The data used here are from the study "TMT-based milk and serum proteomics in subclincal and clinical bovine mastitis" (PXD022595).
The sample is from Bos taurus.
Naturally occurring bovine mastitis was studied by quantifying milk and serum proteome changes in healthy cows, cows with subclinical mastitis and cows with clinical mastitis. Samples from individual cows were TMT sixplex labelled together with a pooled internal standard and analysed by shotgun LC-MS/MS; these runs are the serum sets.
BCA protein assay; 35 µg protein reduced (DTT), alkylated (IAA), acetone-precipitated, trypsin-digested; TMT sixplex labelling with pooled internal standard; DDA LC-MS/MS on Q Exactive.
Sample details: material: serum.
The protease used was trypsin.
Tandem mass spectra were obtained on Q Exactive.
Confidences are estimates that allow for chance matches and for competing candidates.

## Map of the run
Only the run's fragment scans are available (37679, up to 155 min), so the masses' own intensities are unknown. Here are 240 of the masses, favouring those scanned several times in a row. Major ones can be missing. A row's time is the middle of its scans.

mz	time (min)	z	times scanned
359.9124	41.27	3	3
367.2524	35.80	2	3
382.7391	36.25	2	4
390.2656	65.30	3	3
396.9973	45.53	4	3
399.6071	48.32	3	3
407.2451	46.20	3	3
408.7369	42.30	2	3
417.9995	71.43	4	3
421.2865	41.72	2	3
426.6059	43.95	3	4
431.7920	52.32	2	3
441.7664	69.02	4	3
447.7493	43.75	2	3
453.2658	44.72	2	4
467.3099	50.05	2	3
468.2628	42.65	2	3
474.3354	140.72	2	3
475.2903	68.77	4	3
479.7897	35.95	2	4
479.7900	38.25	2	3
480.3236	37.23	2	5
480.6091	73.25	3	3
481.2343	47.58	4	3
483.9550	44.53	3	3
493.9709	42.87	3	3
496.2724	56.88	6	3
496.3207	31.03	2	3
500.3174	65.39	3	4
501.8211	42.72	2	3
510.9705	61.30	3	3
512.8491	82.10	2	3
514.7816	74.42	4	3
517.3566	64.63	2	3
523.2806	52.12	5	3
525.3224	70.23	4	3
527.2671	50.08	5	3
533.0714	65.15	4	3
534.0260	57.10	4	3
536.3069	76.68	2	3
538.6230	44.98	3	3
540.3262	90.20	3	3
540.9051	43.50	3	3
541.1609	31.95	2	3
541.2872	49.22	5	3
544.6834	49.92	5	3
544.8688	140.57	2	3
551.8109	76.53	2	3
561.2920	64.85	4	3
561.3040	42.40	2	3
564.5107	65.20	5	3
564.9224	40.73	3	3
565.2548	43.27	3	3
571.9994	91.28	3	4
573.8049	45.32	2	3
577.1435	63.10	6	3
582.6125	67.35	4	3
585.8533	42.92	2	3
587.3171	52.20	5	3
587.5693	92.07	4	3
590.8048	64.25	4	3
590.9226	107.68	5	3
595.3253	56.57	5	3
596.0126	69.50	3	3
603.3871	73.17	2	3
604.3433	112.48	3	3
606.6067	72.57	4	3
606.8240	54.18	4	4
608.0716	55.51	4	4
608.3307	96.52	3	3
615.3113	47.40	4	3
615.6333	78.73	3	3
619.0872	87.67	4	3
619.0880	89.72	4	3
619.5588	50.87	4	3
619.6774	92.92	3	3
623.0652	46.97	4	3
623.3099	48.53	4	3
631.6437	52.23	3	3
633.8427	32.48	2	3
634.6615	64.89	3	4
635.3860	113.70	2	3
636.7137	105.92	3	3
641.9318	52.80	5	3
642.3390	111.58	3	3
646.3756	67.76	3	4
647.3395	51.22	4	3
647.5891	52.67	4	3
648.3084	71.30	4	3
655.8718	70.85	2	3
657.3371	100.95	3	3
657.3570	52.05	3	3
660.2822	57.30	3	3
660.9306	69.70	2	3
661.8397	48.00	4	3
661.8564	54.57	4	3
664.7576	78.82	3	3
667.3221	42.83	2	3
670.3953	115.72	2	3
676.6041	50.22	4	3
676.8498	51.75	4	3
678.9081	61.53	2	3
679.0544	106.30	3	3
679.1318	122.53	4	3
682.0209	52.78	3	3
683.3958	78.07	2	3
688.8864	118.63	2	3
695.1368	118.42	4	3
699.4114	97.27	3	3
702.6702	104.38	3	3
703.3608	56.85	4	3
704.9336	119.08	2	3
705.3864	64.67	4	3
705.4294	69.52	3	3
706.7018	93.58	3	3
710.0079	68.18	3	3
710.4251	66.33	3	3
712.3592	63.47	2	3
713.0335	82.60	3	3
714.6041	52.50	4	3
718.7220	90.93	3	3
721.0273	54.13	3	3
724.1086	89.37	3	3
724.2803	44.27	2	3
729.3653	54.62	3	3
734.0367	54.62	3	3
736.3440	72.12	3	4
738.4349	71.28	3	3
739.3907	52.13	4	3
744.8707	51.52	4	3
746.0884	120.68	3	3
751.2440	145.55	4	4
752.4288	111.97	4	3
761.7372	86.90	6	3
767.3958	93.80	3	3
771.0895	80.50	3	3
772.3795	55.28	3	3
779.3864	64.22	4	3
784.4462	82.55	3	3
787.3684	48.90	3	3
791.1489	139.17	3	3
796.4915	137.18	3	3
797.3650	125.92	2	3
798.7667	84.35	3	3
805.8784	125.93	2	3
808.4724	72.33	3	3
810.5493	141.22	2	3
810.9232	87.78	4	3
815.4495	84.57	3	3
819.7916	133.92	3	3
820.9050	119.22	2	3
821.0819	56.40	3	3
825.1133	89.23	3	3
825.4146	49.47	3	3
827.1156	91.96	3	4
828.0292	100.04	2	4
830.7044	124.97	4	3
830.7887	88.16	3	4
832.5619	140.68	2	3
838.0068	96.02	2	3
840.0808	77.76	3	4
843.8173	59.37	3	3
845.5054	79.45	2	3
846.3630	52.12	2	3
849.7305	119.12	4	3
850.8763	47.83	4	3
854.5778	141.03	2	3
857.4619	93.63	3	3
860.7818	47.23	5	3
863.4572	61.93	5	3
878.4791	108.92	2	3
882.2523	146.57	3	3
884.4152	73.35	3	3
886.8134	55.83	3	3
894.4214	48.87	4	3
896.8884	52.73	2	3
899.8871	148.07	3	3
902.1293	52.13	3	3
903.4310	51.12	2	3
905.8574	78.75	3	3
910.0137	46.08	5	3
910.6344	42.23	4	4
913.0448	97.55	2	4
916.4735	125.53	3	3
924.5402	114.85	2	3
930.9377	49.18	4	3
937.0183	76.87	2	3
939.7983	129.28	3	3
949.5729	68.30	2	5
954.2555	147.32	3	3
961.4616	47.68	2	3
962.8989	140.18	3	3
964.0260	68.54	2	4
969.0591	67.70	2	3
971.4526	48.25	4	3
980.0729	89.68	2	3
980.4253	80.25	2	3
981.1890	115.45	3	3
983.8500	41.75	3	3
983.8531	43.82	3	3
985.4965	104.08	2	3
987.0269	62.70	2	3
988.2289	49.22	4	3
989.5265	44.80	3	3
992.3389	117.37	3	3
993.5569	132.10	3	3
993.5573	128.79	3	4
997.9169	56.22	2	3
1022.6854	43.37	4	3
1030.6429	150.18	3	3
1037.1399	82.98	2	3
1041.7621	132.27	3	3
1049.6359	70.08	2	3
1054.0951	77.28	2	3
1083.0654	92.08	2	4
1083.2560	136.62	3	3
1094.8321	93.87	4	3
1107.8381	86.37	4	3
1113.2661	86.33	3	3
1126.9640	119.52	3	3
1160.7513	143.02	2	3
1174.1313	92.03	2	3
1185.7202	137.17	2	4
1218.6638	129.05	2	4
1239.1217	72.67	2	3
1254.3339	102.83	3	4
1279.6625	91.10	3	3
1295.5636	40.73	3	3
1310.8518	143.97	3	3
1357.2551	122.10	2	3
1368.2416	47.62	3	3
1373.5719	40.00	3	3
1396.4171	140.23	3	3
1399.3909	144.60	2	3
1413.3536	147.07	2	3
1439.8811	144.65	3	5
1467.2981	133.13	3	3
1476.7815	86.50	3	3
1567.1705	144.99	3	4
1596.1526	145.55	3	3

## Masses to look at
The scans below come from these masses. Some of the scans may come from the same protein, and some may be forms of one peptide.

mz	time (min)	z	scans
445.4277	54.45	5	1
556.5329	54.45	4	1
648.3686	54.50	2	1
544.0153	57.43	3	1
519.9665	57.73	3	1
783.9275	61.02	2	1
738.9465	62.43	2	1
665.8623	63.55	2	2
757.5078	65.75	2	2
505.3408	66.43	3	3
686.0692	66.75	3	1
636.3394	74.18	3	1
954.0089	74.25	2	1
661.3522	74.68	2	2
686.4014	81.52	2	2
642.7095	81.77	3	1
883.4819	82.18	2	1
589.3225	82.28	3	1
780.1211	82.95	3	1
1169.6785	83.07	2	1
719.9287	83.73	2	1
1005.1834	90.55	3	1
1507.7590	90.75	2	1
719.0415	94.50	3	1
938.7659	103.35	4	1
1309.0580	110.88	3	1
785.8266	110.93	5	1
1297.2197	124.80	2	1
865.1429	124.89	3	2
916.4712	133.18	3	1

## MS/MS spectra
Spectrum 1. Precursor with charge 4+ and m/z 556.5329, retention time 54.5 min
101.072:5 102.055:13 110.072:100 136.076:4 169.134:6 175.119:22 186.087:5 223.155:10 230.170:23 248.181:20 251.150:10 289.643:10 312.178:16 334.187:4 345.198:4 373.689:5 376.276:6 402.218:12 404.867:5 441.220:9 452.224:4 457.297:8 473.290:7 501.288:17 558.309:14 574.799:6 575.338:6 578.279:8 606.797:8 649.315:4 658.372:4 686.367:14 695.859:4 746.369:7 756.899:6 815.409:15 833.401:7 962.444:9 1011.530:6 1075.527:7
Shortlist:
#1 (+229.16)-DGVGQEPVHLESPAHEHR (confidence 0.99)
Protein: Alpha-1B-glycoprotein (A1BG, Q2KJF1)
Assigned peaks:
101.072 5 imm Q
102.055 13 imm E
110.072 100 imm H
136.076 4 unknown
169.134 6 unknown
175.119 22 y1
186.087 5 int(GQ)
223.155 10 int(HL-CO)
230.170 23 intact tag
248.181 20 unknown
251.150 10 int(HL)
289.643 10 y4^2
312.178 16 y2
334.187 4 int(PVH)
345.198 4 b1
373.689 5 y6^2
376.276 6 unknown
402.218 12 b2
404.867 5 y10^3
441.220 9 y3
452.224 4 unknown
457.297 8 unknown
473.290 7 a3
501.288 17 b3
558.309 14 b4
574.799 6 b9^2
575.338 6 unknown
578.279 8 y4
606.797 8 y10^2
649.315 4 y5
658.372 4 a5
686.367 14 b5
695.859 4 b11^2
746.369 7 y6
756.899 6 unknown
815.409 15 b6
833.401 7 y7
962.444 9 y8
1011.530 6 b8
1075.527 7 y9

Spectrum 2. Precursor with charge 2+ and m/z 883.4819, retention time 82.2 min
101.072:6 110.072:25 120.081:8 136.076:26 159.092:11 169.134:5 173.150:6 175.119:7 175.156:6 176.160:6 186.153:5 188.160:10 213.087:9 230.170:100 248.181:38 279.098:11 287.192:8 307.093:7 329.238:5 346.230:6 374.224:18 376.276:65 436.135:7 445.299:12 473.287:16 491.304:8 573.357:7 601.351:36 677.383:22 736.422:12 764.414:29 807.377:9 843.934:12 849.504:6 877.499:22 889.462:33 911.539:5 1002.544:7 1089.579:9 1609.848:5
Shortlist:
#1 (+229.16)-GSVQYLPDWDK(+229.16) (confidence 0.99)
Protein: Fetuin-B (FETUB, Q58D62)
Assigned peaks:
101.072 6 imm Q
110.072 25 unknown
120.081 8 unknown
136.076 26 imm Y
159.092 11 imm W
169.134 5 unknown
173.150 6 unknown
175.119 7 unknown
175.156 6 unknown
176.160 6 unknown
186.153 5 unknown
188.160 10 unknown
213.087 9 int(PD)
230.170 100 intact tag
248.181 38 unknown
279.098 11 unknown
287.192 8 b1
307.093 7 unknown
329.238 5 unknown
346.230 6 a2
374.224 18 b2
376.276 65 y1
436.135 7 unknown
445.299 12 a3
473.287 16 b3
491.304 8 y2
573.357 7 a4
601.351 36 b4
677.383 22 y3
736.422 12 a5
764.414 29 b5
807.377 9 unknown
843.934 12 unknown
849.504 6 a6
877.499 22 b6
889.462 33 y5
911.539 5 unknown
1002.544 7 y6
1089.579 9 b8
1609.848 5 unknown

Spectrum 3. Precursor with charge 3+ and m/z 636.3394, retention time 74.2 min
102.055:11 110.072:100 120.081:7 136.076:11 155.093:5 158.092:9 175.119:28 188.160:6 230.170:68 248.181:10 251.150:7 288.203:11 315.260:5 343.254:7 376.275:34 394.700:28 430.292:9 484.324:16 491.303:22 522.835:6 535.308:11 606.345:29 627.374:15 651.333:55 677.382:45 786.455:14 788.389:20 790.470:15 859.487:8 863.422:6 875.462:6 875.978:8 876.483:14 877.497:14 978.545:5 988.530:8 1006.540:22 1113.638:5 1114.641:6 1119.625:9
Shortlist:
#1 (+229.16)-GTFAALSELHC(+57.02)DK(+229.16) (confidence 0.99)
Protein: Hemoglobin subunit beta (HBB, P02070) (or a close relative)
Assigned peaks:
102.055 11 imm E
110.072 100 imm H
120.081 7 imm F
136.076 11 unknown
155.093 5 unknown
158.092 9 unknown
175.119 28 unknown
188.160 6 unknown
230.170 68 intact tag
248.181 10 unknown
251.150 7 int(LH)
288.203 11 unknown
315.260 5 unknown
343.254 7 unknown
376.275 34 y1
394.700 28 y4^2
430.292 9 unknown
484.324 16 unknown
491.303 22 y2
522.835 6 unknown
535.308 11 b3
606.345 29 b4
627.374 15 unknown
651.333 55 y3
677.382 45 b5
786.455 14 unknown
788.389 20 y4
790.470 15 b6
859.487 8 b7-H2O
863.422 6 unknown
875.462 6 unknown
875.978 8 unknown
876.483 14 unknown
877.497 14 b7
978.545 5 a8
988.530 8 b8-H2O
1006.540 22 b8
1113.638 5 unknown
1114.641 6 unknown
1119.625 9 b9

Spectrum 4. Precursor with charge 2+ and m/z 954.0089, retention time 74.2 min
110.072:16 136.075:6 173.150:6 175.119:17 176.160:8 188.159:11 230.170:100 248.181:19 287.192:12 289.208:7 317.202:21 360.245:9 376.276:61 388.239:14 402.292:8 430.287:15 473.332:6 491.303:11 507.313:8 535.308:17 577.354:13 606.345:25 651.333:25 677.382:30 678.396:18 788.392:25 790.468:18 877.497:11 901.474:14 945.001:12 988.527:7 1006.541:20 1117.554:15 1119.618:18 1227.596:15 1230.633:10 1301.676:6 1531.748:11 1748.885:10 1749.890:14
The same neutral mass as scan 3, at another charge and at about the same time. Shared peaks include scan 3's b6, b7, b8, b9, y1, y2, y3 and y4.
Shortlist:
#1 (+229.16)-GTFAALSELHC(+57.02)DK(+229.16) (confidence 0.99)
Protein: Hemoglobin subunit beta (HBB, P02070) (or a close relative)
Assigned peaks:
110.072 16 imm H
136.075 6 unknown
173.150 6 unknown
175.119 17 unknown
176.160 8 unknown
188.159 11 unknown
230.170 100 intact tag
248.181 19 unknown
287.192 12 b1
289.208 7 unknown
317.202 21 unknown
360.245 9 a2
376.276 61 y1
388.239 14 b2
402.292 8 unknown
430.287 15 unknown
473.332 6 unknown
491.303 11 y2
507.313 8 a3
535.308 17 b3
577.354 13 unknown
606.345 25 b4
651.333 25 y3
677.382 30 b5
678.396 18 unknown
788.392 25 y4
790.468 18 b6
877.497 11 b7
901.474 14 y5
945.001 12 precursor-H2O^2
988.527 7 b8-H2O
1006.541 20 b8
1117.554 15 y7
1119.618 18 b9
1227.596 15 unknown
1230.633 10 y8
1301.676 6 y9
1531.748 11 b12
1748.885 10 unknown
1749.890 14 unknown

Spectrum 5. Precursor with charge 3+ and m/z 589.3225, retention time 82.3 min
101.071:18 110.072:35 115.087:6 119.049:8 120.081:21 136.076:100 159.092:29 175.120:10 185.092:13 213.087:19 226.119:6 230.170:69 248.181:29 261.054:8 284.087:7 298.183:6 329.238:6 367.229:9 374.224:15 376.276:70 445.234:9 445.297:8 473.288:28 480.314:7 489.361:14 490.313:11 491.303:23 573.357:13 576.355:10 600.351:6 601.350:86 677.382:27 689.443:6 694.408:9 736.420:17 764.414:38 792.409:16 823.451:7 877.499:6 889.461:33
Same neutral mass as scan 2, at another charge and at about the same time. Shared peaks include that scan's b3, b4, b5, b6, y1, y2, y3 and y5.
Shortlist:
#1 (+229.16)-GSVQYLPDWDK(+229.16) (confidence 0.99)
Protein: Fetuin-B (FETUB, Q58D62)
Assigned peaks:
101.071 18 imm Q
110.072 35 unknown
115.087 6 unknown
119.049 8 unknown
120.081 21 unknown
136.076 100 imm Y
159.092 29 imm W
175.120 10 unknown
185.092 13 int(PD-CO)
213.087 19 int(PD)
226.119 6 unknown
230.170 69 intact tag
248.181 29 unknown
261.054 8 unknown
284.087 7 unknown
298.183 6 unknown
329.238 6 unknown
367.229 9 unknown
374.224 15 b2
376.276 70 y1
445.234 9 y5^2
445.297 8 a3
473.288 28 b3
480.314 7 unknown
489.361 14 unknown
490.313 11 unknown
491.303 23 y2
573.357 13 a4
576.355 10 unknown
600.351 6 unknown
601.350 86 b4
677.382 27 y3
689.443 6 unknown
694.408 9 unknown
736.420 17 a5
764.414 38 b5
792.409 16 y4
823.451 7 unknown
877.499 6 b6
889.461 33 y5

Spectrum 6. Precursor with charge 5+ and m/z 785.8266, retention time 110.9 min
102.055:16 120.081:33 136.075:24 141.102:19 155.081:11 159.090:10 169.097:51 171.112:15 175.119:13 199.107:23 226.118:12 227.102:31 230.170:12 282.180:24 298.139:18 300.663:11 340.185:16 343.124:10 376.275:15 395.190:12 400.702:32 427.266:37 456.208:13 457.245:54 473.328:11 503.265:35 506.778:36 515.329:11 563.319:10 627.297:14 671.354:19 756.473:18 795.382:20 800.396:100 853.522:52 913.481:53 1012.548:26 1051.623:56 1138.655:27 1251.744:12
Shortlist:
#1 (+229.16)-DSAPAELVLSDGTLPAPELSAEPAILSPTPGALVQLR (confidence 0.90)
Protein: Alpha-1B-glycoprotein (A1BG, Q2KJF1)
Assigned peaks:
102.055 16 imm E
120.081 33 unknown
136.075 24 unknown
141.102 19 int(AP-CO)
155.081 11 int(PG)
159.090 10 unknown
169.097 51 int(AP)
171.112 15 int(PT-CO)
175.119 13 y1
199.107 23 int(PT)
226.118 12 int(PGA)
227.102 31 int(PE)
230.170 12 intact tag
282.180 24 int(LPA)
298.139 18 int(PAE)
300.663 11 unknown
340.185 16 int(PEL)
343.124 10 unknown
376.275 15 unknown
395.190 12 int(PAPE)
400.702 32 unknown
427.266 37 y8^2
456.208 13 unknown
457.245 54 unknown
473.328 11 unknown
503.265 35 b3
506.778 36 unknown
515.329 11 y4
563.319 10 unknown
627.297 14 int(PELSAE)
671.354 19 b5
756.473 18 y7
795.382 20 unknown
800.396 100 b6
853.522 52 y8
913.481 53 b7
1012.548 26 b8
1051.623 56 y10
1138.655 27 y11
1251.744 12 y12

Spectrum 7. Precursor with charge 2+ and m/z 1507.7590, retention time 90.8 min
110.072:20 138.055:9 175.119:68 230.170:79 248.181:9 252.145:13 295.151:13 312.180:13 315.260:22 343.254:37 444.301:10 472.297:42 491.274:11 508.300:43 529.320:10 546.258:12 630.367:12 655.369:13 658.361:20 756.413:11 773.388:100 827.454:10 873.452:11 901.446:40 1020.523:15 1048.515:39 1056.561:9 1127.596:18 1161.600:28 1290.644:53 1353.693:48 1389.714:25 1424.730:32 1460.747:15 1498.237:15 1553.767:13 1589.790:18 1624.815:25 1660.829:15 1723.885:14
Shortlist:
#1 (+229.16)-LEGEDQFLEVAEAPEATQATFPVHR via the M+1 peak (confidence 0.99)
Protein: Alpha-1B-glycoprotein (A1BG, Q2KJF1)
Assigned peaks:
110.072 20 imm H
138.055 9 unknown
175.119 68 y1
230.170 79 intact tag
248.181 9 unknown
252.145 13 unknown
295.151 13 y2-NH3
312.180 13 y2
315.260 22 a1
343.254 37 b1
444.301 10 a2
472.297 42 b2
491.274 11 y4-NH3
508.300 43 y4
529.320 10 b3
546.258 12 unknown
630.367 12 a4
655.369 13 y5
658.361 20 b4
756.413 11 y6
773.388 100 b5
827.454 10 y7
873.452 11 a6
901.446 40 b6
1020.523 15 a7
1048.515 39 b7
1056.561 9 y9
1127.596 18 y10
1161.600 28 b8
1290.644 53 b9
1353.693 48 y12
1389.714 25 b10
1424.730 32 y13
1460.747 15 b11
1498.237 15 unknown
1553.767 13 y14
1589.790 18 b12
1624.815 25 y15
1660.829 15 b13
1723.885 14 y16

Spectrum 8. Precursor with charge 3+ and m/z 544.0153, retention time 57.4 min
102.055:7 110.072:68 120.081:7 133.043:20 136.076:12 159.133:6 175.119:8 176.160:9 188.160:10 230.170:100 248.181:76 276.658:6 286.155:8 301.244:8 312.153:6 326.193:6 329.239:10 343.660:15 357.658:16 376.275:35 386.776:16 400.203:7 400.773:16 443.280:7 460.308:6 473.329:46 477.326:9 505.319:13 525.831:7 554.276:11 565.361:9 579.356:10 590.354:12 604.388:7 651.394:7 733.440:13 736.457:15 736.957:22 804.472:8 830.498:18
Shortlist:
#1 (+229.16)-VNK(+229.16)PPYPK(+229.16) (confidence 0.99)
Protein: Plastin-3 (PLS3, A7E3Q8)
Assigned peaks:
102.055 7 unknown
110.072 68 unknown
120.081 7 unknown
133.043 20 unknown
136.076 12 imm Y
159.133 6 unknown
175.119 8 unknown
176.160 9 unknown
188.160 10 unknown
230.170 100 intact tag
248.181 76 unknown
276.658 6 unknown
286.155 8 unknown
301.244 8 a1
312.153 6 unknown
326.193 6 unknown
329.239 10 b1
343.660 15 unknown
357.658 16 unknown
376.275 35 y1
386.776 16 unknown
400.203 7 unknown
400.773 16 b3^2
443.280 7 b2
460.308 6 unknown
473.329 46 y2
477.326 9 unknown
505.319 13 unknown
525.831 7 unknown
554.276 11 unknown
565.361 9 unknown
579.356 10 b6^2
590.354 12 unknown
604.388 7 unknown
651.394 7 unknown
733.440 13 y4
736.457 15 unknown
736.957 22 unknown
804.472 8 unknown
830.498 18 y5

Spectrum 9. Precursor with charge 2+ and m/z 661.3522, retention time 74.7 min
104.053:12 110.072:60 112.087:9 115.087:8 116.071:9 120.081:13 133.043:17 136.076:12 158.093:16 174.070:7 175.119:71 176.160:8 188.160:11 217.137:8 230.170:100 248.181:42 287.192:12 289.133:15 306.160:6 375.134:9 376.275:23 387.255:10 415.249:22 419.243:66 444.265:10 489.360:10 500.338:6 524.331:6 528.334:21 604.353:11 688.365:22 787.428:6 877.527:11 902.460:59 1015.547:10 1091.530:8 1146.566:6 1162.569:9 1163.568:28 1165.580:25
Shortlist:
#1 (+229.16)-GQLC(+57.02)VDLMR via the M+1 peak (confidence 0.99)
Protein: Complement C1q subcomponent subunit B (C1QB, Q2KIV9)
Assigned peaks:
104.053 12 imm M
110.072 60 unknown
112.087 9 imm R-NH3
115.087 8 unknown
116.071 9 unknown
120.081 13 unknown
133.043 17 imm C(cam)
136.076 12 unknown
158.093 16 y1-NH3
174.070 7 unknown
175.119 71 y1
176.160 8 unknown
188.160 11 unknown
217.137 8 unknown
230.170 100 intact tag
248.181 42 unknown
287.192 12 b1
289.133 15 y2-NH3
306.160 6 y2
375.134 9 int(C(+57.02)VD)
376.275 23 unknown
387.255 10 a2
415.249 22 b2
419.243 66 y3
444.265 10 unknown
489.360 10 unknown
500.338 6 a3
524.331 6 unknown
528.334 21 b3
604.353 11 unknown
688.365 22 b4
787.428 6 b5
877.527 11 unknown
902.460 59 b6
1015.547 10 b7
1091.530 8 unknown
1146.566 6 unknown
1162.569 9 unknown
1163.568 28 unknown
1165.580 25 unknown

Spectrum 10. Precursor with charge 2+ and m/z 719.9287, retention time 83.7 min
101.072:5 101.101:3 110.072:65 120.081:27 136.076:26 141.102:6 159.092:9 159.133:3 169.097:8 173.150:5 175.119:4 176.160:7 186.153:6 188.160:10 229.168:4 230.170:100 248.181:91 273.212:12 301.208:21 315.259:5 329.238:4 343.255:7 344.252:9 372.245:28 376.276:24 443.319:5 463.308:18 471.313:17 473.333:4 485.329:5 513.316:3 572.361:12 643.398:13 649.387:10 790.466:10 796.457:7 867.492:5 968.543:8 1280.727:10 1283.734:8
Shortlist:
#1 (+229.16)-AAVTAFWSK(+229.16) (confidence 0.99)
Protein: a variant or close relative of Hemoglobin subunit beta (HBB, P02070)
Assigned peaks:
101.072 5 unknown
101.101 3 unknown
110.072 65 unknown
120.081 27 imm F
136.076 26 unknown
141.102 6 unknown
159.092 9 imm W
159.133 3 unknown
169.097 8 unknown
173.150 5 unknown
175.119 4 unknown
176.160 7 unknown
186.153 6 unknown
188.160 10 unknown
229.168 4 unknown
230.170 100 intact tag
248.181 91 unknown
273.212 12 a1
301.208 21 b1
315.259 5 unknown
329.238 4 unknown
343.255 7 unknown
344.252 9 a2
372.245 28 b2
376.276 24 y1
443.319 5 a3
463.308 18 y2
471.313 17 b3
473.333 4 unknown
485.329 5 unknown
513.316 3 unknown
572.361 12 b4
643.398 13 b5
649.387 10 y3
790.466 10 b6
796.457 7 y4
867.492 5 y5
968.543 8 y6
1280.727 10 unknown
1283.734 8 unknown

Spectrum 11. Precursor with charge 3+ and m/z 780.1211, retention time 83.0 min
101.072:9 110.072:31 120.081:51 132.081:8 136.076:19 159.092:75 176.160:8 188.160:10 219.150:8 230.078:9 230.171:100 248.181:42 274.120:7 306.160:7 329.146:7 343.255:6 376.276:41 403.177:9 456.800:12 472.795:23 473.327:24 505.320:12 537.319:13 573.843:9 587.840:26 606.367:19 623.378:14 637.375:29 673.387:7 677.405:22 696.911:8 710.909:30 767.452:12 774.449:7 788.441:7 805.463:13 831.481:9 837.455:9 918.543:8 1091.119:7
Shortlist:
#1 (+229.16)-LEK(+229.16)DETVFLQATEK(+229.16) (confidence 0.99)
Protein: Complement C1q subcomponent subunit B (C1QB, Q2KIV9)
Assigned peaks:
101.072 9 imm Q
110.072 31 unknown
120.081 51 imm F
132.081 8 unknown
136.076 19 unknown
159.092 75 unknown
176.160 8 unknown
188.160 10 unknown
219.150 8 unknown
230.078 9 unknown
230.171 100 intact tag
248.181 42 unknown
274.120 7 unknown
306.160 7 unknown
329.146 7 unknown
343.255 6 b1
376.276 41 y1
403.177 9 unknown
456.800 12 unknown
472.795 23 b4^2
473.327 24 unknown
505.320 12 y2
537.319 13 b5^2
573.843 9 y8-H2O^2
587.840 26 b6^2
606.367 19 y3
623.378 14 unknown
637.375 29 b7^2
673.387 7 unknown
677.405 22 y4
696.911 8 unknown
710.909 30 b8^2
767.452 12 b9^2
774.449 7 precursor-NH3^3
788.441 7 y5-NH3
805.463 13 y5
831.481 9 b10^2
837.455 9 unknown
918.543 8 y6
1091.119 7 unknown

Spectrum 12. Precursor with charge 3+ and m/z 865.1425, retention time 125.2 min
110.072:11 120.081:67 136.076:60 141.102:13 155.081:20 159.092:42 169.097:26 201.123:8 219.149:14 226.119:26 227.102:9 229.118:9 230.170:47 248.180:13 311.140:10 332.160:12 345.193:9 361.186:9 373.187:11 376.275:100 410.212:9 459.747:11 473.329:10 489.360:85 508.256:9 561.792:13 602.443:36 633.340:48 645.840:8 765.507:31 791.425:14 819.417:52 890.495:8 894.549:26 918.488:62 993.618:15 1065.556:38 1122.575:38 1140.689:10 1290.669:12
Shortlist:
#1 (+229.16)-TSSQWVFGPAYFVEYLIK(+229.16) (confidence 0.99)
Protein: Fetuin-B (FETUB, Q58D62)
Assigned peaks:
110.072 11 unknown
120.081 67 imm F
136.076 60 imm Y
141.102 13 int(PA-CO)
155.081 20 int(GP)
159.092 42 imm W
169.097 26 int(PA)
201.123 8 int(VE-CO)
219.149 14 unknown
226.119 26 int(GPA)
227.102 9 unknown
229.118 9 int(VE)
230.170 47 intact tag
248.180 13 unknown
311.140 10 int(YF)
332.160 12 int(PAY)
345.193 9 unknown
361.186 9 unknown
373.187 11 int(FGPA)
376.275 100 y1
410.212 9 unknown
459.747 11 unknown
473.329 10 unknown
489.360 85 y2
508.256 9 unknown
561.792 13 unknown
602.443 36 y3
633.340 48 b4
645.840 8 unknown
765.507 31 y4
791.425 14 a5
819.417 52 b5
890.495 8 a6
894.549 26 y5
918.488 62 b6
993.618 15 y6
1065.556 38 b7
1122.575 38 b8
1140.689 10 y7
1290.669 12 b10

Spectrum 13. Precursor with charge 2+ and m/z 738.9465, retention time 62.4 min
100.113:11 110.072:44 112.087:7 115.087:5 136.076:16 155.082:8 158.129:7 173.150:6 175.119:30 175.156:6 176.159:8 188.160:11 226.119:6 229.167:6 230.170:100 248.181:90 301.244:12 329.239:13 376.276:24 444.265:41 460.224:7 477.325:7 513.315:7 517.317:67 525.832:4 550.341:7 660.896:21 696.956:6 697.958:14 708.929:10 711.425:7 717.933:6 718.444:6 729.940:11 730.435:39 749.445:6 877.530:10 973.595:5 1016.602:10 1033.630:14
Shortlist:
#1 (+229.16)-VDGPLPRPQLR (confidence 0.99)
Protein: Alpha-1B-glycoprotein (A1BG, Q2KJF1)
Assigned peaks:
100.113 11 unknown
110.072 44 unknown
112.087 7 imm R-NH3
115.087 5 unknown
136.076 16 unknown
155.082 8 unknown
158.129 7 unknown
173.150 6 unknown
175.119 30 y1
175.156 6 unknown
176.159 8 unknown
188.160 11 unknown
226.119 6 unknown
229.167 6 unknown
230.170 100 intact tag
248.181 90 unknown
301.244 12 a1
329.239 13 b1
376.276 24 unknown
444.265 41 b2
460.224 7 unknown
477.325 7 unknown
513.315 7 y4
517.317 67 y9^2
525.832 4 unknown
550.341 7 unknown
660.896 21 unknown
696.956 6 unknown
697.958 14 unknown
708.929 10 unknown
711.425 7 b5
717.933 6 unknown
718.444 6 unknown
729.940 11 precursor-H2O^2
730.435 39 precursor-NH3^2
749.445 6 y6-NH3
877.530 10 unknown
973.595 5 unknown
1016.602 10 y9-NH3
1033.630 14 y9

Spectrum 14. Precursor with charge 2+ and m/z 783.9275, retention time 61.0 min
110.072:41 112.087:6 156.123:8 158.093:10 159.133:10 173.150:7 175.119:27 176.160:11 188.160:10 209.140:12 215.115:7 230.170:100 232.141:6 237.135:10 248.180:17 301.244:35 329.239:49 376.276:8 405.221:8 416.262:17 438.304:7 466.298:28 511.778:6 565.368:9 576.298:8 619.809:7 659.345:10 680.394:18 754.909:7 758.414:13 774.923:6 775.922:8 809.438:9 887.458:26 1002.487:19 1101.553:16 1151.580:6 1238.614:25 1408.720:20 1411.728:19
Shortlist:
#1 (+229.16)-VHVDEVGGEALGR (confidence 0.99)
Protein: a variant or close relative of Hemoglobin subunit beta (HBB, P02070)
Assigned peaks:
110.072 41 imm H
112.087 6 imm R-NH3
156.123 8 unknown
158.093 10 y1-NH3
159.133 10 unknown
173.150 7 unknown
175.119 27 y1
176.160 11 unknown
188.160 10 unknown
209.140 12 int(HV-CO)
215.115 7 y2-NH3
230.170 100 intact tag
232.141 6 y2
237.135 10 int(HV)
248.180 17 unknown
301.244 35 a1
329.239 49 b1
376.276 8 unknown
405.221 8 unknown
416.262 17 y4
438.304 7 a2
466.298 28 b2
511.778 6 b8^2
565.368 9 b3
576.298 8 b9^2
619.809 7 y12^2
659.345 10 y7
680.394 18 b4
754.909 7 unknown
758.414 13 y8
774.923 6 precursor-H2O^2
775.922 8 unknown
809.438 9 b5
887.458 26 y9
1002.487 19 y10
1101.553 16 y11
1151.580 6 b9
1238.614 25 y12
1408.720 20 unknown
1411.728 19 unknown

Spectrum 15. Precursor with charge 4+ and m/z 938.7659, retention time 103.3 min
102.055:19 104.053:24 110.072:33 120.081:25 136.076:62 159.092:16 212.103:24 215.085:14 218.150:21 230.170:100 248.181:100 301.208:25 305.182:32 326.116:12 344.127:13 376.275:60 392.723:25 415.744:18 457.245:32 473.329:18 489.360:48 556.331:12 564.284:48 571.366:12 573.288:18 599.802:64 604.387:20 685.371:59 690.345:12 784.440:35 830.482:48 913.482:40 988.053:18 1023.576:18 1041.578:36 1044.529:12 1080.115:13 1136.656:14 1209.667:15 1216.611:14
Shortlist:
#1 (+229.16)-AESM(+15.99)LQQADK(+229.16)LGC(+57.02)RQFVTPADVVSGNPK(+229.16) via the M+2 peak (confidence 0.25)
#2 (+229.16)-EDTIESLLAAAC(+57.02)LLQLTQVIEVC(+57.02)SNFLIK(+229.16) via the M+2 peak (confidence 0.05)
#3 something unlisted (confidence 0.70)
Different peptides fit this precursor.
Protein: Plastin-3 (PLS3, A7E3Q8), if the peptide is right
Assigned peaks, taking the likeliest candidate:
102.055 19 imm E
104.053 24 imm M
110.072 33 unknown
120.081 25 imm F
136.076 62 unknown
159.092 16 unknown
212.103 24 unknown
215.085 14 unknown
218.150 21 unknown
230.170 100 intact tag
248.181 100 unknown
301.208 25 b1
305.182 32 unknown
326.116 12 unknown
344.127 13 unknown
376.275 60 y1
392.723 25 unknown
415.744 18 y6^2
457.245 32 unknown
473.329 18 y2
489.360 48 unknown
556.331 12 unknown
564.284 48 unknown
571.366 12 unknown
573.288 18 unknown
599.802 64 unknown
604.387 20 unknown
685.371 59 unknown
690.345 12 unknown
784.440 35 unknown
830.482 48 y6
913.482 40 unknown
988.053 18 unknown
1023.576 18 unknown
1041.578 36 unknown
1044.529 12 unknown
1080.115 13 unknown
1136.656 14 unknown
1209.667 15 unknown
1216.611 14 unknown

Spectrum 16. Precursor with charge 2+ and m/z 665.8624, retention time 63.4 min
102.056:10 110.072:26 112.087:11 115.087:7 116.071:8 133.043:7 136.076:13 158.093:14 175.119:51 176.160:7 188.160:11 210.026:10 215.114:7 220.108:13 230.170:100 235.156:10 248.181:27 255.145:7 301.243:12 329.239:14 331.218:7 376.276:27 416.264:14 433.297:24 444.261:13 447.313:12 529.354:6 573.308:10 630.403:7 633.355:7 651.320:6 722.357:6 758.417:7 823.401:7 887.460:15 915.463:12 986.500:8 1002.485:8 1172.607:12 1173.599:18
Relative to scan 14, this peptide measures about 236.13 Da lighter. Recurring here: scan 14's b1, y1, y4, y8, y9 and y10. Moved by the same mass: that scan's b5 to 573.31 (b3 here), b9 to 915.46 (b7 here).
Shortlist:
#1 (+229.16)-VDEVGGEALGR (confidence 0.99)
Protein: Hemoglobin subunit beta (HBB, P02070) (or a close relative)
Assigned peaks:
102.056 10 imm E
110.072 26 unknown
112.087 11 imm R-NH3
115.087 7 unknown
116.071 8 unknown
133.043 7 unknown
136.076 13 unknown
158.093 14 y1-NH3
175.119 51 y1
176.160 7 unknown
188.160 11 unknown
210.026 10 unknown
215.114 7 y2-NH3
220.108 13 unknown
230.170 100 intact tag
235.156 10 unknown
248.181 27 unknown
255.145 7 unknown
301.243 12 a1
329.239 14 b1
331.218 7 unknown
376.276 27 unknown
416.264 14 y4
433.297 24 unknown
444.261 13 unknown
447.313 12 unknown
529.354 6 unknown
573.308 10 b3
630.403 7 unknown
633.355 7 unknown
651.320 6 unknown
722.357 6 unknown
758.417 7 y8
823.401 7 unknown
887.460 15 y9
915.463 12 b7
986.500 8 b8
1002.485 8 y10
1172.607 12 unknown
1173.599 18 unknown

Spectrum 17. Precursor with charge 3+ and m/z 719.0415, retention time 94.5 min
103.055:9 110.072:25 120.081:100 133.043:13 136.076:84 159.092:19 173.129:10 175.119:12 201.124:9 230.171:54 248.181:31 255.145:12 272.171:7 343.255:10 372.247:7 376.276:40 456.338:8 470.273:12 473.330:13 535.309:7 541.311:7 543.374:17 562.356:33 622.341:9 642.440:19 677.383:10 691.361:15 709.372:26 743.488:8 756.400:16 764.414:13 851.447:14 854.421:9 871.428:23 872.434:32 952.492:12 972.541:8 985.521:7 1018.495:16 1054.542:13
Shortlist:
#1 (+229.16)-IISVTC(+57.02)SFFN(+0.98)SQAPTPR (confidence 0.99)
Protein: Fetuin-B (FETUB, Q58D62)
Assigned peaks:
103.055 9 unknown
110.072 25 unknown
120.081 100 imm F
133.043 13 imm C(cam)
136.076 84 unknown
159.092 19 unknown
173.129 10 unknown
175.119 12 y1
201.124 9 unknown
230.171 54 intact tag
248.181 31 unknown
255.145 12 y2-NH3
272.171 7 y2
343.255 10 b1
372.247 7 unknown
376.276 40 unknown
456.338 8 b2
470.273 12 y4
473.330 13 unknown
535.309 7 unknown
541.311 7 y5
543.374 17 b3
562.356 33 unknown
622.341 9 unknown
642.440 19 b4
677.383 10 unknown
691.361 15 unknown
709.372 26 unknown
743.488 8 b5
756.400 16 y7
764.414 13 unknown
851.447 14 unknown
854.421 9 unknown
871.428 23 y8
872.434 32 unknown
952.492 12 unknown
972.541 8 b7-H2O
985.521 7 unknown
1018.495 16 y9
1054.542 13 unknown

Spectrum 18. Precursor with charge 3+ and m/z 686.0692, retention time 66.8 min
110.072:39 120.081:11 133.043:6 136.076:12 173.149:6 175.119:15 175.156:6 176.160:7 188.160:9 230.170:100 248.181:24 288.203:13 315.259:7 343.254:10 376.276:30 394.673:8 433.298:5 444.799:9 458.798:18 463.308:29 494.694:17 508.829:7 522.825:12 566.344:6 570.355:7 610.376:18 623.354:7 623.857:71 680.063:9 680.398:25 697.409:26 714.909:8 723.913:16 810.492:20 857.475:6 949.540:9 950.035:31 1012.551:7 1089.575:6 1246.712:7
Shortlist:
#1 (+229.16)-IK(+229.16)SEQSDLSFSK(+229.16) (confidence 0.99)
Protein: Beta-2-microglobulin (B2M, P01888)
Assigned peaks:
110.072 39 unknown
120.081 11 imm F
133.043 6 unknown
136.076 12 unknown
173.149 6 unknown
175.119 15 unknown
175.156 6 unknown
176.160 7 unknown
188.160 9 unknown
230.170 100 intact tag
248.181 24 unknown
288.203 13 unknown
315.259 7 a1
343.254 10 b1
376.276 30 y1
394.673 8 unknown
433.298 5 unknown
444.799 9 unknown
458.798 18 b4^2
463.308 29 y2
494.694 17 unknown
508.829 7 unknown
522.825 12 b5^2
566.344 6 b6^2
570.355 7 unknown
610.376 18 y3
623.354 7 unknown
623.857 71 b7^2
680.063 9 precursor-H2O^3
680.398 25 b8^2
697.409 26 y4
714.909 8 b9-H2O^2
723.913 16 b9^2
810.492 20 y5
857.475 6 y11^2
949.540 9 unknown
950.035 31 unknown
1012.551 7 y7
1089.575 6 unknown
1246.712 7 b7

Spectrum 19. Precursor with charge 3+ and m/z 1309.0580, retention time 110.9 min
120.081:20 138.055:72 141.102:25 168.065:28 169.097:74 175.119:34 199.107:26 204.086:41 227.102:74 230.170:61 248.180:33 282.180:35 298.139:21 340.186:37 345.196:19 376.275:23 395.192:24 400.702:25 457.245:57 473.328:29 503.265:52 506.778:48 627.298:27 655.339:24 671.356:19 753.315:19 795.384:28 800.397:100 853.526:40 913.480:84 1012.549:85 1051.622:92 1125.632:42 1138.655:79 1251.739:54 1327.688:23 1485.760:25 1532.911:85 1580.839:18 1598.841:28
The same neutral mass as scan 6, in a different charge state and at about the same time. The peaks in common include that scan's b6, b7, b8, y1, y8, y10, y11 and y12.
Shortlist:
#1 (+229.16)-DSAPAELVLSDGTLPAPELSAEPAILSPTPGALVQLR (confidence 0.90)
Protein: Alpha-1B-glycoprotein (A1BG, Q2KJF1)
Assigned peaks:
120.081 20 unknown
138.055 72 unknown
141.102 25 int(AP-CO)
168.065 28 unknown
169.097 74 int(AP)
175.119 34 y1
199.107 26 int(PT)
204.086 41 unknown
227.102 74 int(PE)
230.170 61 intact tag
248.180 33 unknown
282.180 35 int(LPA)
298.139 21 int(PAE)
340.186 37 int(PEL)
345.196 19 b1
376.275 23 unknown
395.192 24 int(PAPE)
400.702 25 unknown
457.245 57 unknown
473.328 29 unknown
503.265 52 b3
506.778 48 unknown
627.298 27 int(PELSAE)
655.339 24 unknown
671.356 19 b5
753.315 19 unknown
795.384 28 unknown
800.397 100 b6
853.526 40 y8
913.480 84 b7
1012.549 85 b8
1051.622 92 y10
1125.632 42 b9
1138.655 79 y11
1251.739 54 y12
1327.688 23 b11
1485.760 25 b13
1532.911 85 y15
1580.839 18 b14-H2O
1598.841 28 b14

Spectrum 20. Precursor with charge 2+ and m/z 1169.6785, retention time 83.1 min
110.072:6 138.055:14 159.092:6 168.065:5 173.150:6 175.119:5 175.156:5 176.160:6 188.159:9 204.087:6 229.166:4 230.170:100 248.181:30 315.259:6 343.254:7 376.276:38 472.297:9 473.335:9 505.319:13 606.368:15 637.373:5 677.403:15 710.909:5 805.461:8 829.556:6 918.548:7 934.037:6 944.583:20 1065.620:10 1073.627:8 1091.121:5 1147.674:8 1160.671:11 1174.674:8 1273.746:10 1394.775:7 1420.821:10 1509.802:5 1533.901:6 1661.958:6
The same neutral mass as scan 11, at another charge and at about the same time. Recurring here: scan 11's b7^2, b8^2, y1, y2, y3, y4, y5 and y6.
Shortlist:
#1 (+229.16)-LEK(+229.16)DETVFLQATEK(+229.16) (confidence 0.99)
Protein: Complement C1q subcomponent subunit B (C1QB, Q2KIV9)
Assigned peaks:
110.072 6 unknown
138.055 14 unknown
159.092 6 unknown
168.065 5 unknown
173.150 6 unknown
175.119 5 unknown
175.156 5 unknown
176.160 6 unknown
188.159 9 unknown
204.087 6 unknown
229.166 4 unknown
230.170 100 intact tag
248.181 30 unknown
315.259 6 a1
343.254 7 b1
376.276 38 y1
472.297 9 b2
473.335 9 unknown
505.319 13 y2
606.368 15 y3
637.373 5 b7^2
677.403 15 y4
710.909 5 b8^2
805.461 8 y5
829.556 6 b3
918.548 7 y6
934.037 6 y12^2
944.583 20 b4
1065.620 10 y7
1073.627 8 b5
1091.121 5 unknown
1147.674 8 unknown
1160.671 11 precursor-H2O^2
1174.674 8 b6
1273.746 10 b7
1394.775 7 y10
1420.821 10 b8
1509.802 5 y11
1533.901 6 b9
1661.958 6 b10

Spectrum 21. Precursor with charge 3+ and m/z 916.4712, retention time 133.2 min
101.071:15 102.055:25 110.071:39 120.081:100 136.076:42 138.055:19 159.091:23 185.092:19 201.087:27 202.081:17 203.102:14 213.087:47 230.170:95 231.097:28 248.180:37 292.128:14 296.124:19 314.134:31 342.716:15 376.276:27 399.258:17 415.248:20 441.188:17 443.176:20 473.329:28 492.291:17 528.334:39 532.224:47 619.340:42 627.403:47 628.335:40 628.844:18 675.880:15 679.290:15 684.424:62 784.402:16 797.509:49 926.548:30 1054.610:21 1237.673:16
Shortlist:
#1 (+229.16)-NALVGIEGANSIFSGFM(+15.99)LFPDTEA via the M+2 peak (confidence 0.90)
Protein: Complement C1q subcomponent subunit B (C1QB, Q2KIV9)
Assigned peaks:
101.071 15 unknown
102.055 25 imm E
110.071 39 unknown
120.081 100 imm F
136.076 42 unknown
138.055 19 unknown
159.091 23 unknown
185.092 19 unknown
201.087 27 y2-H2O
202.081 17 unknown
203.102 14 unknown
213.087 47 unknown
230.170 95 intact tag
231.097 28 unknown
248.180 37 unknown
292.128 14 int(FSG)
296.124 19 int(PDT-H2O)
314.134 31 int(PDT)
342.716 15 unknown
376.276 27 unknown
399.258 17 unknown
415.248 20 b2
441.188 17 unknown
443.176 20 int(PDTE)
473.329 28 unknown
492.291 17 unknown
528.334 39 b3
532.224 47 y5
619.340 42 unknown
627.403 47 b4
628.335 40 unknown
628.844 18 unknown
675.880 15 unknown
679.290 15 y6
684.424 62 b5
784.402 16 unknown
797.509 49 b6
926.548 30 b7
1054.610 21 b9
1237.673 16 b11-H2O

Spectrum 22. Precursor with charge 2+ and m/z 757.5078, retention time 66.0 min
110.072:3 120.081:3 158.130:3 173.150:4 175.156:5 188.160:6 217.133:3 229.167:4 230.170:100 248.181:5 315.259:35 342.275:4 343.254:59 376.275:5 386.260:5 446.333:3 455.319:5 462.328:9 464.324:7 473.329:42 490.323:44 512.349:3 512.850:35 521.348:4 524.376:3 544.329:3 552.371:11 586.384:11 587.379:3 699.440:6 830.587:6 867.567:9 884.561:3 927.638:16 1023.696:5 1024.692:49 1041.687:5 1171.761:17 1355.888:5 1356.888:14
Shortlist:
#1 (+229.16)-ILNK(+229.16)NPK(+229.16) (confidence 0.85)
#2 something unlisted (confidence 0.15)
Protein: Alkaline phosphatase, tissue-nonspecific isozyme (ALPL, P09487)
Assigned peaks:
110.072 3 unknown
120.081 3 unknown
158.130 3 unknown
173.150 4 unknown
175.156 5 unknown
188.160 6 unknown
217.133 3 unknown
229.167 4 unknown
230.170 100 intact tag
248.181 5 unknown
315.259 35 a1
342.275 4 unknown
343.254 59 b1
376.275 5 y1
386.260 5 unknown
446.333 3 unknown
455.319 5 b4-H2O^2
462.328 9 unknown
464.324 7 b4^2
473.329 42 y2
490.323 44 unknown
512.349 3 b5-H2O^2
512.850 35 unknown
521.348 4 b5^2
524.376 3 unknown
544.329 3 unknown
552.371 11 b3-H2O
586.384 11 y6^2
587.379 3 y3
699.440 6 int(LNK(+229.16)N)
830.587 6 unknown
867.567 9 unknown
884.561 3 unknown
927.638 16 b4
1023.696 5 unknown
1024.692 49 unknown
1041.687 5 b5
1171.761 17 y6
1355.888 5 unknown
1356.888 14 unknown

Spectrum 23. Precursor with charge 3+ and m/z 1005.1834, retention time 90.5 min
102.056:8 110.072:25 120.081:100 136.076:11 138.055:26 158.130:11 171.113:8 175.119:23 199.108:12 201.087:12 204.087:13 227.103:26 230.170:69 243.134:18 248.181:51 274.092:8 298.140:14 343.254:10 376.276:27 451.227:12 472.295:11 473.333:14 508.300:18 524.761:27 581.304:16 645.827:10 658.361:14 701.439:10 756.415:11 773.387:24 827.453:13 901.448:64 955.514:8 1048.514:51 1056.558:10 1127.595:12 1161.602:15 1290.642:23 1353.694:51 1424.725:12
Shortlist:
#1 (+229.16)-LEGEDQFLEVAEAPEATQATFPVHR (confidence 0.90)
Protein: Alpha-1B-glycoprotein (A1BG, Q2KJF1)
Assigned peaks:
102.056 8 imm E
110.072 25 imm H
120.081 100 imm F
136.076 11 unknown
138.055 26 unknown
158.130 11 unknown
171.113 8 int(VA)
175.119 23 y1
199.108 12 int(PE-CO)
201.087 12 int(AE)
204.087 13 unknown
227.103 26 int(PE)
230.170 69 intact tag
243.134 18 int(LE)
248.181 51 unknown
274.092 8 unknown
298.140 14 int(EAP)
343.254 10 b1
376.276 27 unknown
451.227 12 unknown
472.295 11 b2
473.333 14 unknown
508.300 18 y4
524.761 27 unknown
581.304 16 unknown
645.827 10 unknown
658.361 14 b4
701.439 10 unknown
756.415 11 y6
773.387 24 b5
827.453 13 y7
901.448 64 b6
955.514 8 y8
1048.514 51 b7
1056.558 10 y9
1127.595 12 y10
1161.602 15 b8
1290.642 23 b9
1353.694 51 y12
1424.725 12 y13

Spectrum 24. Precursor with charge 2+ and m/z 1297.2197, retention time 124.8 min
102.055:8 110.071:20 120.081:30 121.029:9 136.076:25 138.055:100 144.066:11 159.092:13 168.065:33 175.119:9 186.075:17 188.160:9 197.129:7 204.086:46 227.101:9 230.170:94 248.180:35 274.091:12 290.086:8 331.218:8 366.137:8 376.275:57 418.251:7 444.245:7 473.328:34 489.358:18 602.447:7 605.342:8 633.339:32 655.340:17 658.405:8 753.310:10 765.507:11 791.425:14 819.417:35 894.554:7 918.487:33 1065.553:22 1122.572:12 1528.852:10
The same neutral mass as scan 12, in a different charge state and at about the same time. Shared peaks include that scan's b6, b7, b8, y1, y2, y3, y4 and y5.
Shortlist:
#1 (+229.16)-TSSQWVFGPAYFVEYLIK(+229.16) (confidence 0.90)
Protein: Fetuin-B (FETUB, Q58D62)
Assigned peaks:
102.055 8 imm E
110.071 20 unknown
120.081 30 imm F
121.029 9 unknown
136.076 25 imm Y
138.055 100 unknown
144.066 11 unknown
159.092 13 imm W
168.065 33 unknown
175.119 9 unknown
186.075 17 unknown
188.160 9 unknown
197.129 7 unknown
204.086 46 unknown
227.101 9 unknown
230.170 94 intact tag
248.180 35 unknown
274.091 12 unknown
290.086 8 unknown
331.218 8 b1
366.137 8 unknown
376.275 57 y1
418.251 7 b2
444.245 7 unknown
473.328 34 unknown
489.358 18 y2
602.447 7 y3
605.342 8 a4
633.339 32 b4
655.340 17 unknown
658.405 8 unknown
753.310 10 unknown
765.507 11 y4
791.425 14 a5
819.417 35 b5
894.554 7 y5
918.487 33 b6
1065.553 22 b7
1122.572 12 b8
1528.852 10 y11

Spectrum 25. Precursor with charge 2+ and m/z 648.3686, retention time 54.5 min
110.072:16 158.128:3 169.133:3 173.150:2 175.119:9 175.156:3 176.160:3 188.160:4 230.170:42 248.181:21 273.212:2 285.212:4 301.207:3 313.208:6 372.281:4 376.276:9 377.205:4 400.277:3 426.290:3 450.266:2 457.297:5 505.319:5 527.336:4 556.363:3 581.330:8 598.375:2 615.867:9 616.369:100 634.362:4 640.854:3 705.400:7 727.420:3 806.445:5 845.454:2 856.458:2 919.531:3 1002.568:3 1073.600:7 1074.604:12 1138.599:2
Shortlist:
#1 (+229.16)-M(+15.99)LTAEEK(+229.16) (confidence 0.90)
Protein: Hemoglobin subunit beta (HBB, P02070) (or a close relative)
Assigned peaks:
110.072 16 unknown
158.128 3 unknown
169.133 3 unknown
173.150 2 unknown
175.119 9 unknown
175.156 3 unknown
176.160 3 unknown
188.160 4 unknown
230.170 42 intact tag
248.181 21 unknown
273.212 2 unknown
285.212 4 unknown
301.207 3 unknown
313.208 6 unknown
372.281 4 unknown
376.276 9 y1
377.205 4 b1
400.277 3 unknown
426.290 3 b2-CH4SO
450.266 2 unknown
457.297 5 unknown
505.319 5 y2
527.336 4 b3-CH4SO
556.363 3 unknown
581.330 8 unknown
598.375 2 b4-CH4SO
615.867 9 unknown
616.369 100 precursor-CH4SO^2
634.362 4 y3
640.854 3 unknown
705.400 7 y4
727.420 3 b5-CH4SO
806.445 5 y5
845.454 2 unknown
856.458 2 b6-CH4SO
919.531 3 y6
1002.568 3 unknown
1073.600 7 unknown
1074.604 12 unknown
1138.599 2 unknown

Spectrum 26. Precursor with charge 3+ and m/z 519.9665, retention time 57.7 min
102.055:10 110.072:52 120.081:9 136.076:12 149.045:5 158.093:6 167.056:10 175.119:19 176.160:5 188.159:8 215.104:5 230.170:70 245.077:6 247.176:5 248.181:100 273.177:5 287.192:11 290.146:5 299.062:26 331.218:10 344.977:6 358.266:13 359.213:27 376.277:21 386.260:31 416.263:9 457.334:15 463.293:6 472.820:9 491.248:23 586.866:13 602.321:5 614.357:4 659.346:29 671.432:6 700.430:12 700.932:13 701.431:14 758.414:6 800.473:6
Compared with scan 16, the neutral mass is about 227.17 Da heavier. The peaks in common include scan 16's y1, y4 and y8. Moved by the same mass: that scan's b3 to 800.47 (b5 here).
Shortlist:
#1 VK(+229.16)VDEVGGEALGR (confidence 0.99)
Protein: Hemoglobin subunit beta (HBB, P02070) (or a close relative)
Assigned peaks:
102.055 10 imm E
110.072 52 unknown
120.081 9 unknown
136.076 12 unknown
149.045 5 unknown
158.093 6 y1-NH3
167.056 10 unknown
175.119 19 y1
176.160 5 unknown
188.159 8 unknown
215.104 5 unknown
230.170 70 intact tag
245.077 6 unknown
247.176 5 unknown
248.181 100 unknown
273.177 5 unknown
287.192 11 unknown
290.146 5 unknown
299.062 26 unknown
331.218 10 unknown
344.977 6 unknown
358.266 13 unknown
359.213 27 unknown
376.277 21 unknown
386.260 31 unknown
416.263 9 y4
457.334 15 b2
463.293 6 unknown
472.820 9 unknown
491.248 23 unknown
586.866 13 unknown
602.321 5 y6
614.357 4 unknown
659.346 29 y7
671.432 6 b4
700.430 12 unknown
700.932 13 unknown
701.431 14 unknown
758.414 6 y8
800.473 6 b5

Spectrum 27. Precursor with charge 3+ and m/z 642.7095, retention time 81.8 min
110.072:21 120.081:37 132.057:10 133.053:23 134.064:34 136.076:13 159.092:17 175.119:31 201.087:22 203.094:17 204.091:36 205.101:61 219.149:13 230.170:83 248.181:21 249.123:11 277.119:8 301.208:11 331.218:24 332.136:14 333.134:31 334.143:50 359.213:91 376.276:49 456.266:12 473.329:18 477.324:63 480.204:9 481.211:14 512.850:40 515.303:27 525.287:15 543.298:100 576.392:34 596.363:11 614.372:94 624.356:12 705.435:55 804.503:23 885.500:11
Shortlist:
#1 (+229.16)-ALWTGALTPGRDAVLR (confidence 0.60)
#2 something unlisted (confidence 0.40)
Protein: Alpha-1B-glycoprotein (A1BG, Q2KJF1), if the peptide is right
Assigned peaks:
110.072 21 unknown
120.081 37 unknown
132.057 10 unknown
133.053 23 unknown
134.064 34 unknown
136.076 13 unknown
159.092 17 imm W
175.119 31 y1
201.087 22 unknown
203.094 17 unknown
204.091 36 unknown
205.101 61 unknown
219.149 13 unknown
230.170 83 intact tag
248.181 21 unknown
249.123 11 unknown
277.119 8 unknown
301.208 11 b1
331.218 24 unknown
332.136 14 unknown
333.134 31 unknown
334.143 50 unknown
359.213 91 unknown
376.276 49 unknown
456.266 12 unknown
473.329 18 unknown
477.324 63 unknown
480.204 9 unknown
481.211 14 unknown
512.850 40 unknown
515.303 27 unknown
525.287 15 unknown
543.298 100 unknown
576.392 34 unknown
596.363 11 unknown
614.372 94 unknown
624.356 12 unknown
705.435 55 unknown
804.503 23 unknown
885.500 11 unknown

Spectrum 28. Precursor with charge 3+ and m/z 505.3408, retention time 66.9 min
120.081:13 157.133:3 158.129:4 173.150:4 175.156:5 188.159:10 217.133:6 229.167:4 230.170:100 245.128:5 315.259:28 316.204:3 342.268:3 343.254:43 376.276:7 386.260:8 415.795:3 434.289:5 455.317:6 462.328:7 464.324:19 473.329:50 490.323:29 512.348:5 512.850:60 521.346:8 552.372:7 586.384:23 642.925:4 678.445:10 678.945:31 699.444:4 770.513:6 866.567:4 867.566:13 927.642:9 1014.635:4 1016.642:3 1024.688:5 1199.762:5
Same neutral mass as scan 22, in a different charge state. Recurring here: that scan's b1, b4, b4^2, b5^2, y1, y2 and y6^2.
Shortlist:
#1 (+229.16)-ILNK(+229.16)NPK(+229.16) (confidence 0.90)
Protein: Alkaline phosphatase, tissue-nonspecific isozyme (ALPL, P09487)
Assigned peaks:
120.081 13 unknown
157.133 3 unknown
158.129 4 unknown
173.150 4 unknown
175.156 5 unknown
188.159 10 unknown
217.133 6 unknown
229.167 4 unknown
230.170 100 intact tag
245.128 5 unknown
315.259 28 a1
316.204 3 unknown
342.268 3 unknown
343.254 43 b1
376.276 7 y1
386.260 8 unknown
415.795 3 unknown
434.289 5 unknown
455.317 6 b4-H2O^2
462.328 7 unknown
464.324 19 b4^2
473.329 50 y2
490.323 29 unknown
512.348 5 unknown
512.850 60 unknown
521.346 8 b5^2
552.372 7 b3-H2O
586.384 23 y6^2
642.925 4 unknown
678.445 10 unknown
678.945 31 unknown
699.444 4 unknown
770.513 6 unknown
866.567 4 unknown
867.566 13 unknown
927.642 9 b4
1014.635 4 unknown
1016.642 3 unknown
1024.688 5 unknown
1199.762 5 unknown

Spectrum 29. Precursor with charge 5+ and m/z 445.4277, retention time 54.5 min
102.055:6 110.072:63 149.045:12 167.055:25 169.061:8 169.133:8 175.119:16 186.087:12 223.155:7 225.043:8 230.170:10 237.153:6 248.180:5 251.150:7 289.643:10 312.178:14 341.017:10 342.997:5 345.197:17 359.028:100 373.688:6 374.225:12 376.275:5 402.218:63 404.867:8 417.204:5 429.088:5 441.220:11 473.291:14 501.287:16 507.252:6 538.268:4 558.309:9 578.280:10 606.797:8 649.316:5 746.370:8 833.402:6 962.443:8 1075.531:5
The same neutral mass as scan 1, in a different charge state and at about the same time. The peaks in common include that scan's y5, y6, y6^2, y7, y8, y9, y10^2 and y10^3.
Shortlist:
#1 (+229.16)-DGVGQEPVHLESPAHEHR (confidence 0.99)
Protein: Alpha-1B-glycoprotein (A1BG, Q2KJF1)
Assigned peaks:
102.055 6 imm E
110.072 63 imm H
149.045 12 unknown
167.055 25 unknown
169.061 8 unknown
169.133 8 unknown
175.119 16 y1
186.087 12 int(GQ)
223.155 7 int(HL-CO)
225.043 8 unknown
230.170 10 intact tag
237.153 6 unknown
248.180 5 unknown
251.150 7 int(HL)
289.643 10 y4^2
312.178 14 y2
341.017 10 unknown
342.997 5 unknown
345.197 17 b1
359.028 100 unknown
373.688 6 y6^2
374.225 12 a2
376.275 5 unknown
402.218 63 b2
404.867 8 y10^3
417.204 5 y7^2
429.088 5 unknown
441.220 11 y3
473.291 14 a3
501.287 16 b3
507.252 6 unknown
538.268 4 y9^2
558.309 9 b4
578.280 10 y4
606.797 8 y10^2
649.316 5 y5
746.370 8 y6
833.402 6 y7
962.443 8 y8
1075.531 5 y9

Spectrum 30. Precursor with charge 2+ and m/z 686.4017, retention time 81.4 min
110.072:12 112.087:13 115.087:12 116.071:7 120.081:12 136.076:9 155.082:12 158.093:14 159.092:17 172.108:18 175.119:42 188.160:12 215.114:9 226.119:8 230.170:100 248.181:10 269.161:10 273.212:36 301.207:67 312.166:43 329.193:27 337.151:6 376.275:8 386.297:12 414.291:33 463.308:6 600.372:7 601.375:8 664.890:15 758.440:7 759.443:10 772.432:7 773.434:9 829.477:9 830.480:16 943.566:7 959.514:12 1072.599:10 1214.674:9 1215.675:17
Shortlist:
#1 (+229.16)-ALWTGALTPGR (confidence 0.99)
Protein: Alpha-1B-glycoprotein (A1BG, Q2KJF1)
Assigned peaks:
110.072 12 unknown
112.087 13 imm R-NH3
115.087 12 unknown
116.071 7 unknown
120.081 12 unknown
136.076 9 unknown
155.082 12 int(PG)
158.093 14 y1-NH3
159.092 17 imm W
172.108 18 unknown
175.119 42 y1
188.160 12 unknown
215.114 9 y2-NH3
226.119 8 unknown
230.170 100 intact tag
248.181 10 unknown
269.161 10 unknown
273.212 36 a1
301.207 67 b1
312.166 43 y3-NH3
329.193 27 y3
337.151 6 unknown
376.275 8 unknown
386.297 12 a2
414.291 33 b2
463.308 6 unknown
600.372 7 b3
601.375 8 unknown
664.890 15 unknown
758.440 7 b5
759.443 10 unknown
772.432 7 y8
773.434 9 unknown
829.477 9 b6
830.480 16 unknown
943.566 7 unknown
959.514 12 unknown
1072.599 10 unknown
1214.674 9 unknown
1215.675 17 unknown

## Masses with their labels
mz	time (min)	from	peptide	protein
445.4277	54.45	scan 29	(+229.16)-DGVGQEPVHLESPAHEHR	A1BG
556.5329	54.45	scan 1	(+229.16)-DGVGQEPVHLESPAHEHR	A1BG
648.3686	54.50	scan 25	(+229.16)-M(+15.99)LTAEEK(+229.16)	HBB (or a close relative)
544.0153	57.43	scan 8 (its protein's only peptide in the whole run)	(+229.16)-VNK(+229.16)PPYPK(+229.16)	PLS3 (rests on one peptide)
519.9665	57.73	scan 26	VK(+229.16)VDEVGGEALGR	HBB (or a close relative)
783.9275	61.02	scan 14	(+229.16)-VHVDEVGGEALGR	a variant or close relative of HBB
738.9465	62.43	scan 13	(+229.16)-VDGPLPRPQLR	A1BG
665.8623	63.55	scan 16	(+229.16)-VDEVGGEALGR	HBB (or a close relative)
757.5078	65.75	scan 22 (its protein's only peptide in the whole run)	(+229.16)-ILNK(+229.16)NPK(+229.16)	ALPL (rests on one peptide)
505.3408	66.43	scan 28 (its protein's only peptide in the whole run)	(+229.16)-ILNK(+229.16)NPK(+229.16)	ALPL (rests on one peptide)
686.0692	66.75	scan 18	(+229.16)-IK(+229.16)SEQSDLSFSK(+229.16)	B2M
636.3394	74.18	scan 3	(+229.16)-GTFAALSELHC(+57.02)DK(+229.16)	HBB (or a close relative)
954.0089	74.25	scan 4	(+229.16)-GTFAALSELHC(+57.02)DK(+229.16)	HBB (or a close relative)
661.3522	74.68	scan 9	(+229.16)-GQLC(+57.02)VDLMR via the M+1 peak	C1QB
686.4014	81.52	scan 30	(+229.16)-ALWTGALTPGR	A1BG
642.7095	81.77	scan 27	(+229.16)-ALWTGALTPGRDAVLR (uncertain)	A1BG, if the peptide is right
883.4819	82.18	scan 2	(+229.16)-GSVQYLPDWDK(+229.16)	FETUB
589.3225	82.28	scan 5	(+229.16)-GSVQYLPDWDK(+229.16)	FETUB
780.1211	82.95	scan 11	(+229.16)-LEK(+229.16)DETVFLQATEK(+229.16)	C1QB
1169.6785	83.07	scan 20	(+229.16)-LEK(+229.16)DETVFLQATEK(+229.16)	C1QB
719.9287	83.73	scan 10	(+229.16)-AAVTAFWSK(+229.16)	a variant or close relative of HBB
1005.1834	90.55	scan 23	(+229.16)-LEGEDQFLEVAEAPEATQATFPVHR	A1BG
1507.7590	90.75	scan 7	(+229.16)-LEGEDQFLEVAEAPEATQATFPVHR via the M+1 peak	A1BG
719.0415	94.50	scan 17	(+229.16)-IISVTC(+57.02)SFFN(+0.98)SQAPTPR	FETUB
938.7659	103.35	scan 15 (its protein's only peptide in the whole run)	(+229.16)-AESM(+15.99)LQQADK(+229.16)LGC(+57.02)RQFVTPADVVSGNPK(+229.16) via the M+2 peak (only a guess)	PLS3, if the peptide is right (rests on one peptide)
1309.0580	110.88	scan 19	(+229.16)-DSAPAELVLSDGTLPAPELSAEPAILSPTPGALVQLR	A1BG
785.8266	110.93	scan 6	(+229.16)-DSAPAELVLSDGTLPAPELSAEPAILSPTPGALVQLR	A1BG
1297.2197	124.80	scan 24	(+229.16)-TSSQWVFGPAYFVEYLIK(+229.16)	FETUB
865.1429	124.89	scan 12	(+229.16)-TSSQWVFGPAYFVEYLIK(+229.16)	FETUB
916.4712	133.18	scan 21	(+229.16)-NALVGIEGANSIFSGFM(+15.99)LFPDTEA via the M+2 peak	C1QB

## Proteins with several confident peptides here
- Scans 1, 6, 7, 13, 19, 23, 29 and 30: 5 peptides of Alpha-1B-glycoprotein (A1BG, Q2KJF1). These scans cover residues 63-80, 155-179, 296-332 and 404-425 of its 503 residues. Scan 27 may belong here too.
- Scans 2, 5, 12, 17 and 24: 3 peptides of Fetuin-B (FETUB, Q58D62). These scans cover residues 196-213, 252-268 and 305-315 of its 387 residues.
- Scans 3, 4, 10, 14, 16, 25 and 26: 6 peptides of Hemoglobin subunit beta (HBB, P02070) or of its close relatives.
- Scans 9, 11, 20 and 21: 3 peptides of Complement C1q subcomponent subunit B (C1QB, Q2KIV9). These scans cover residues 172-180 and 210-247 of its 247 residues.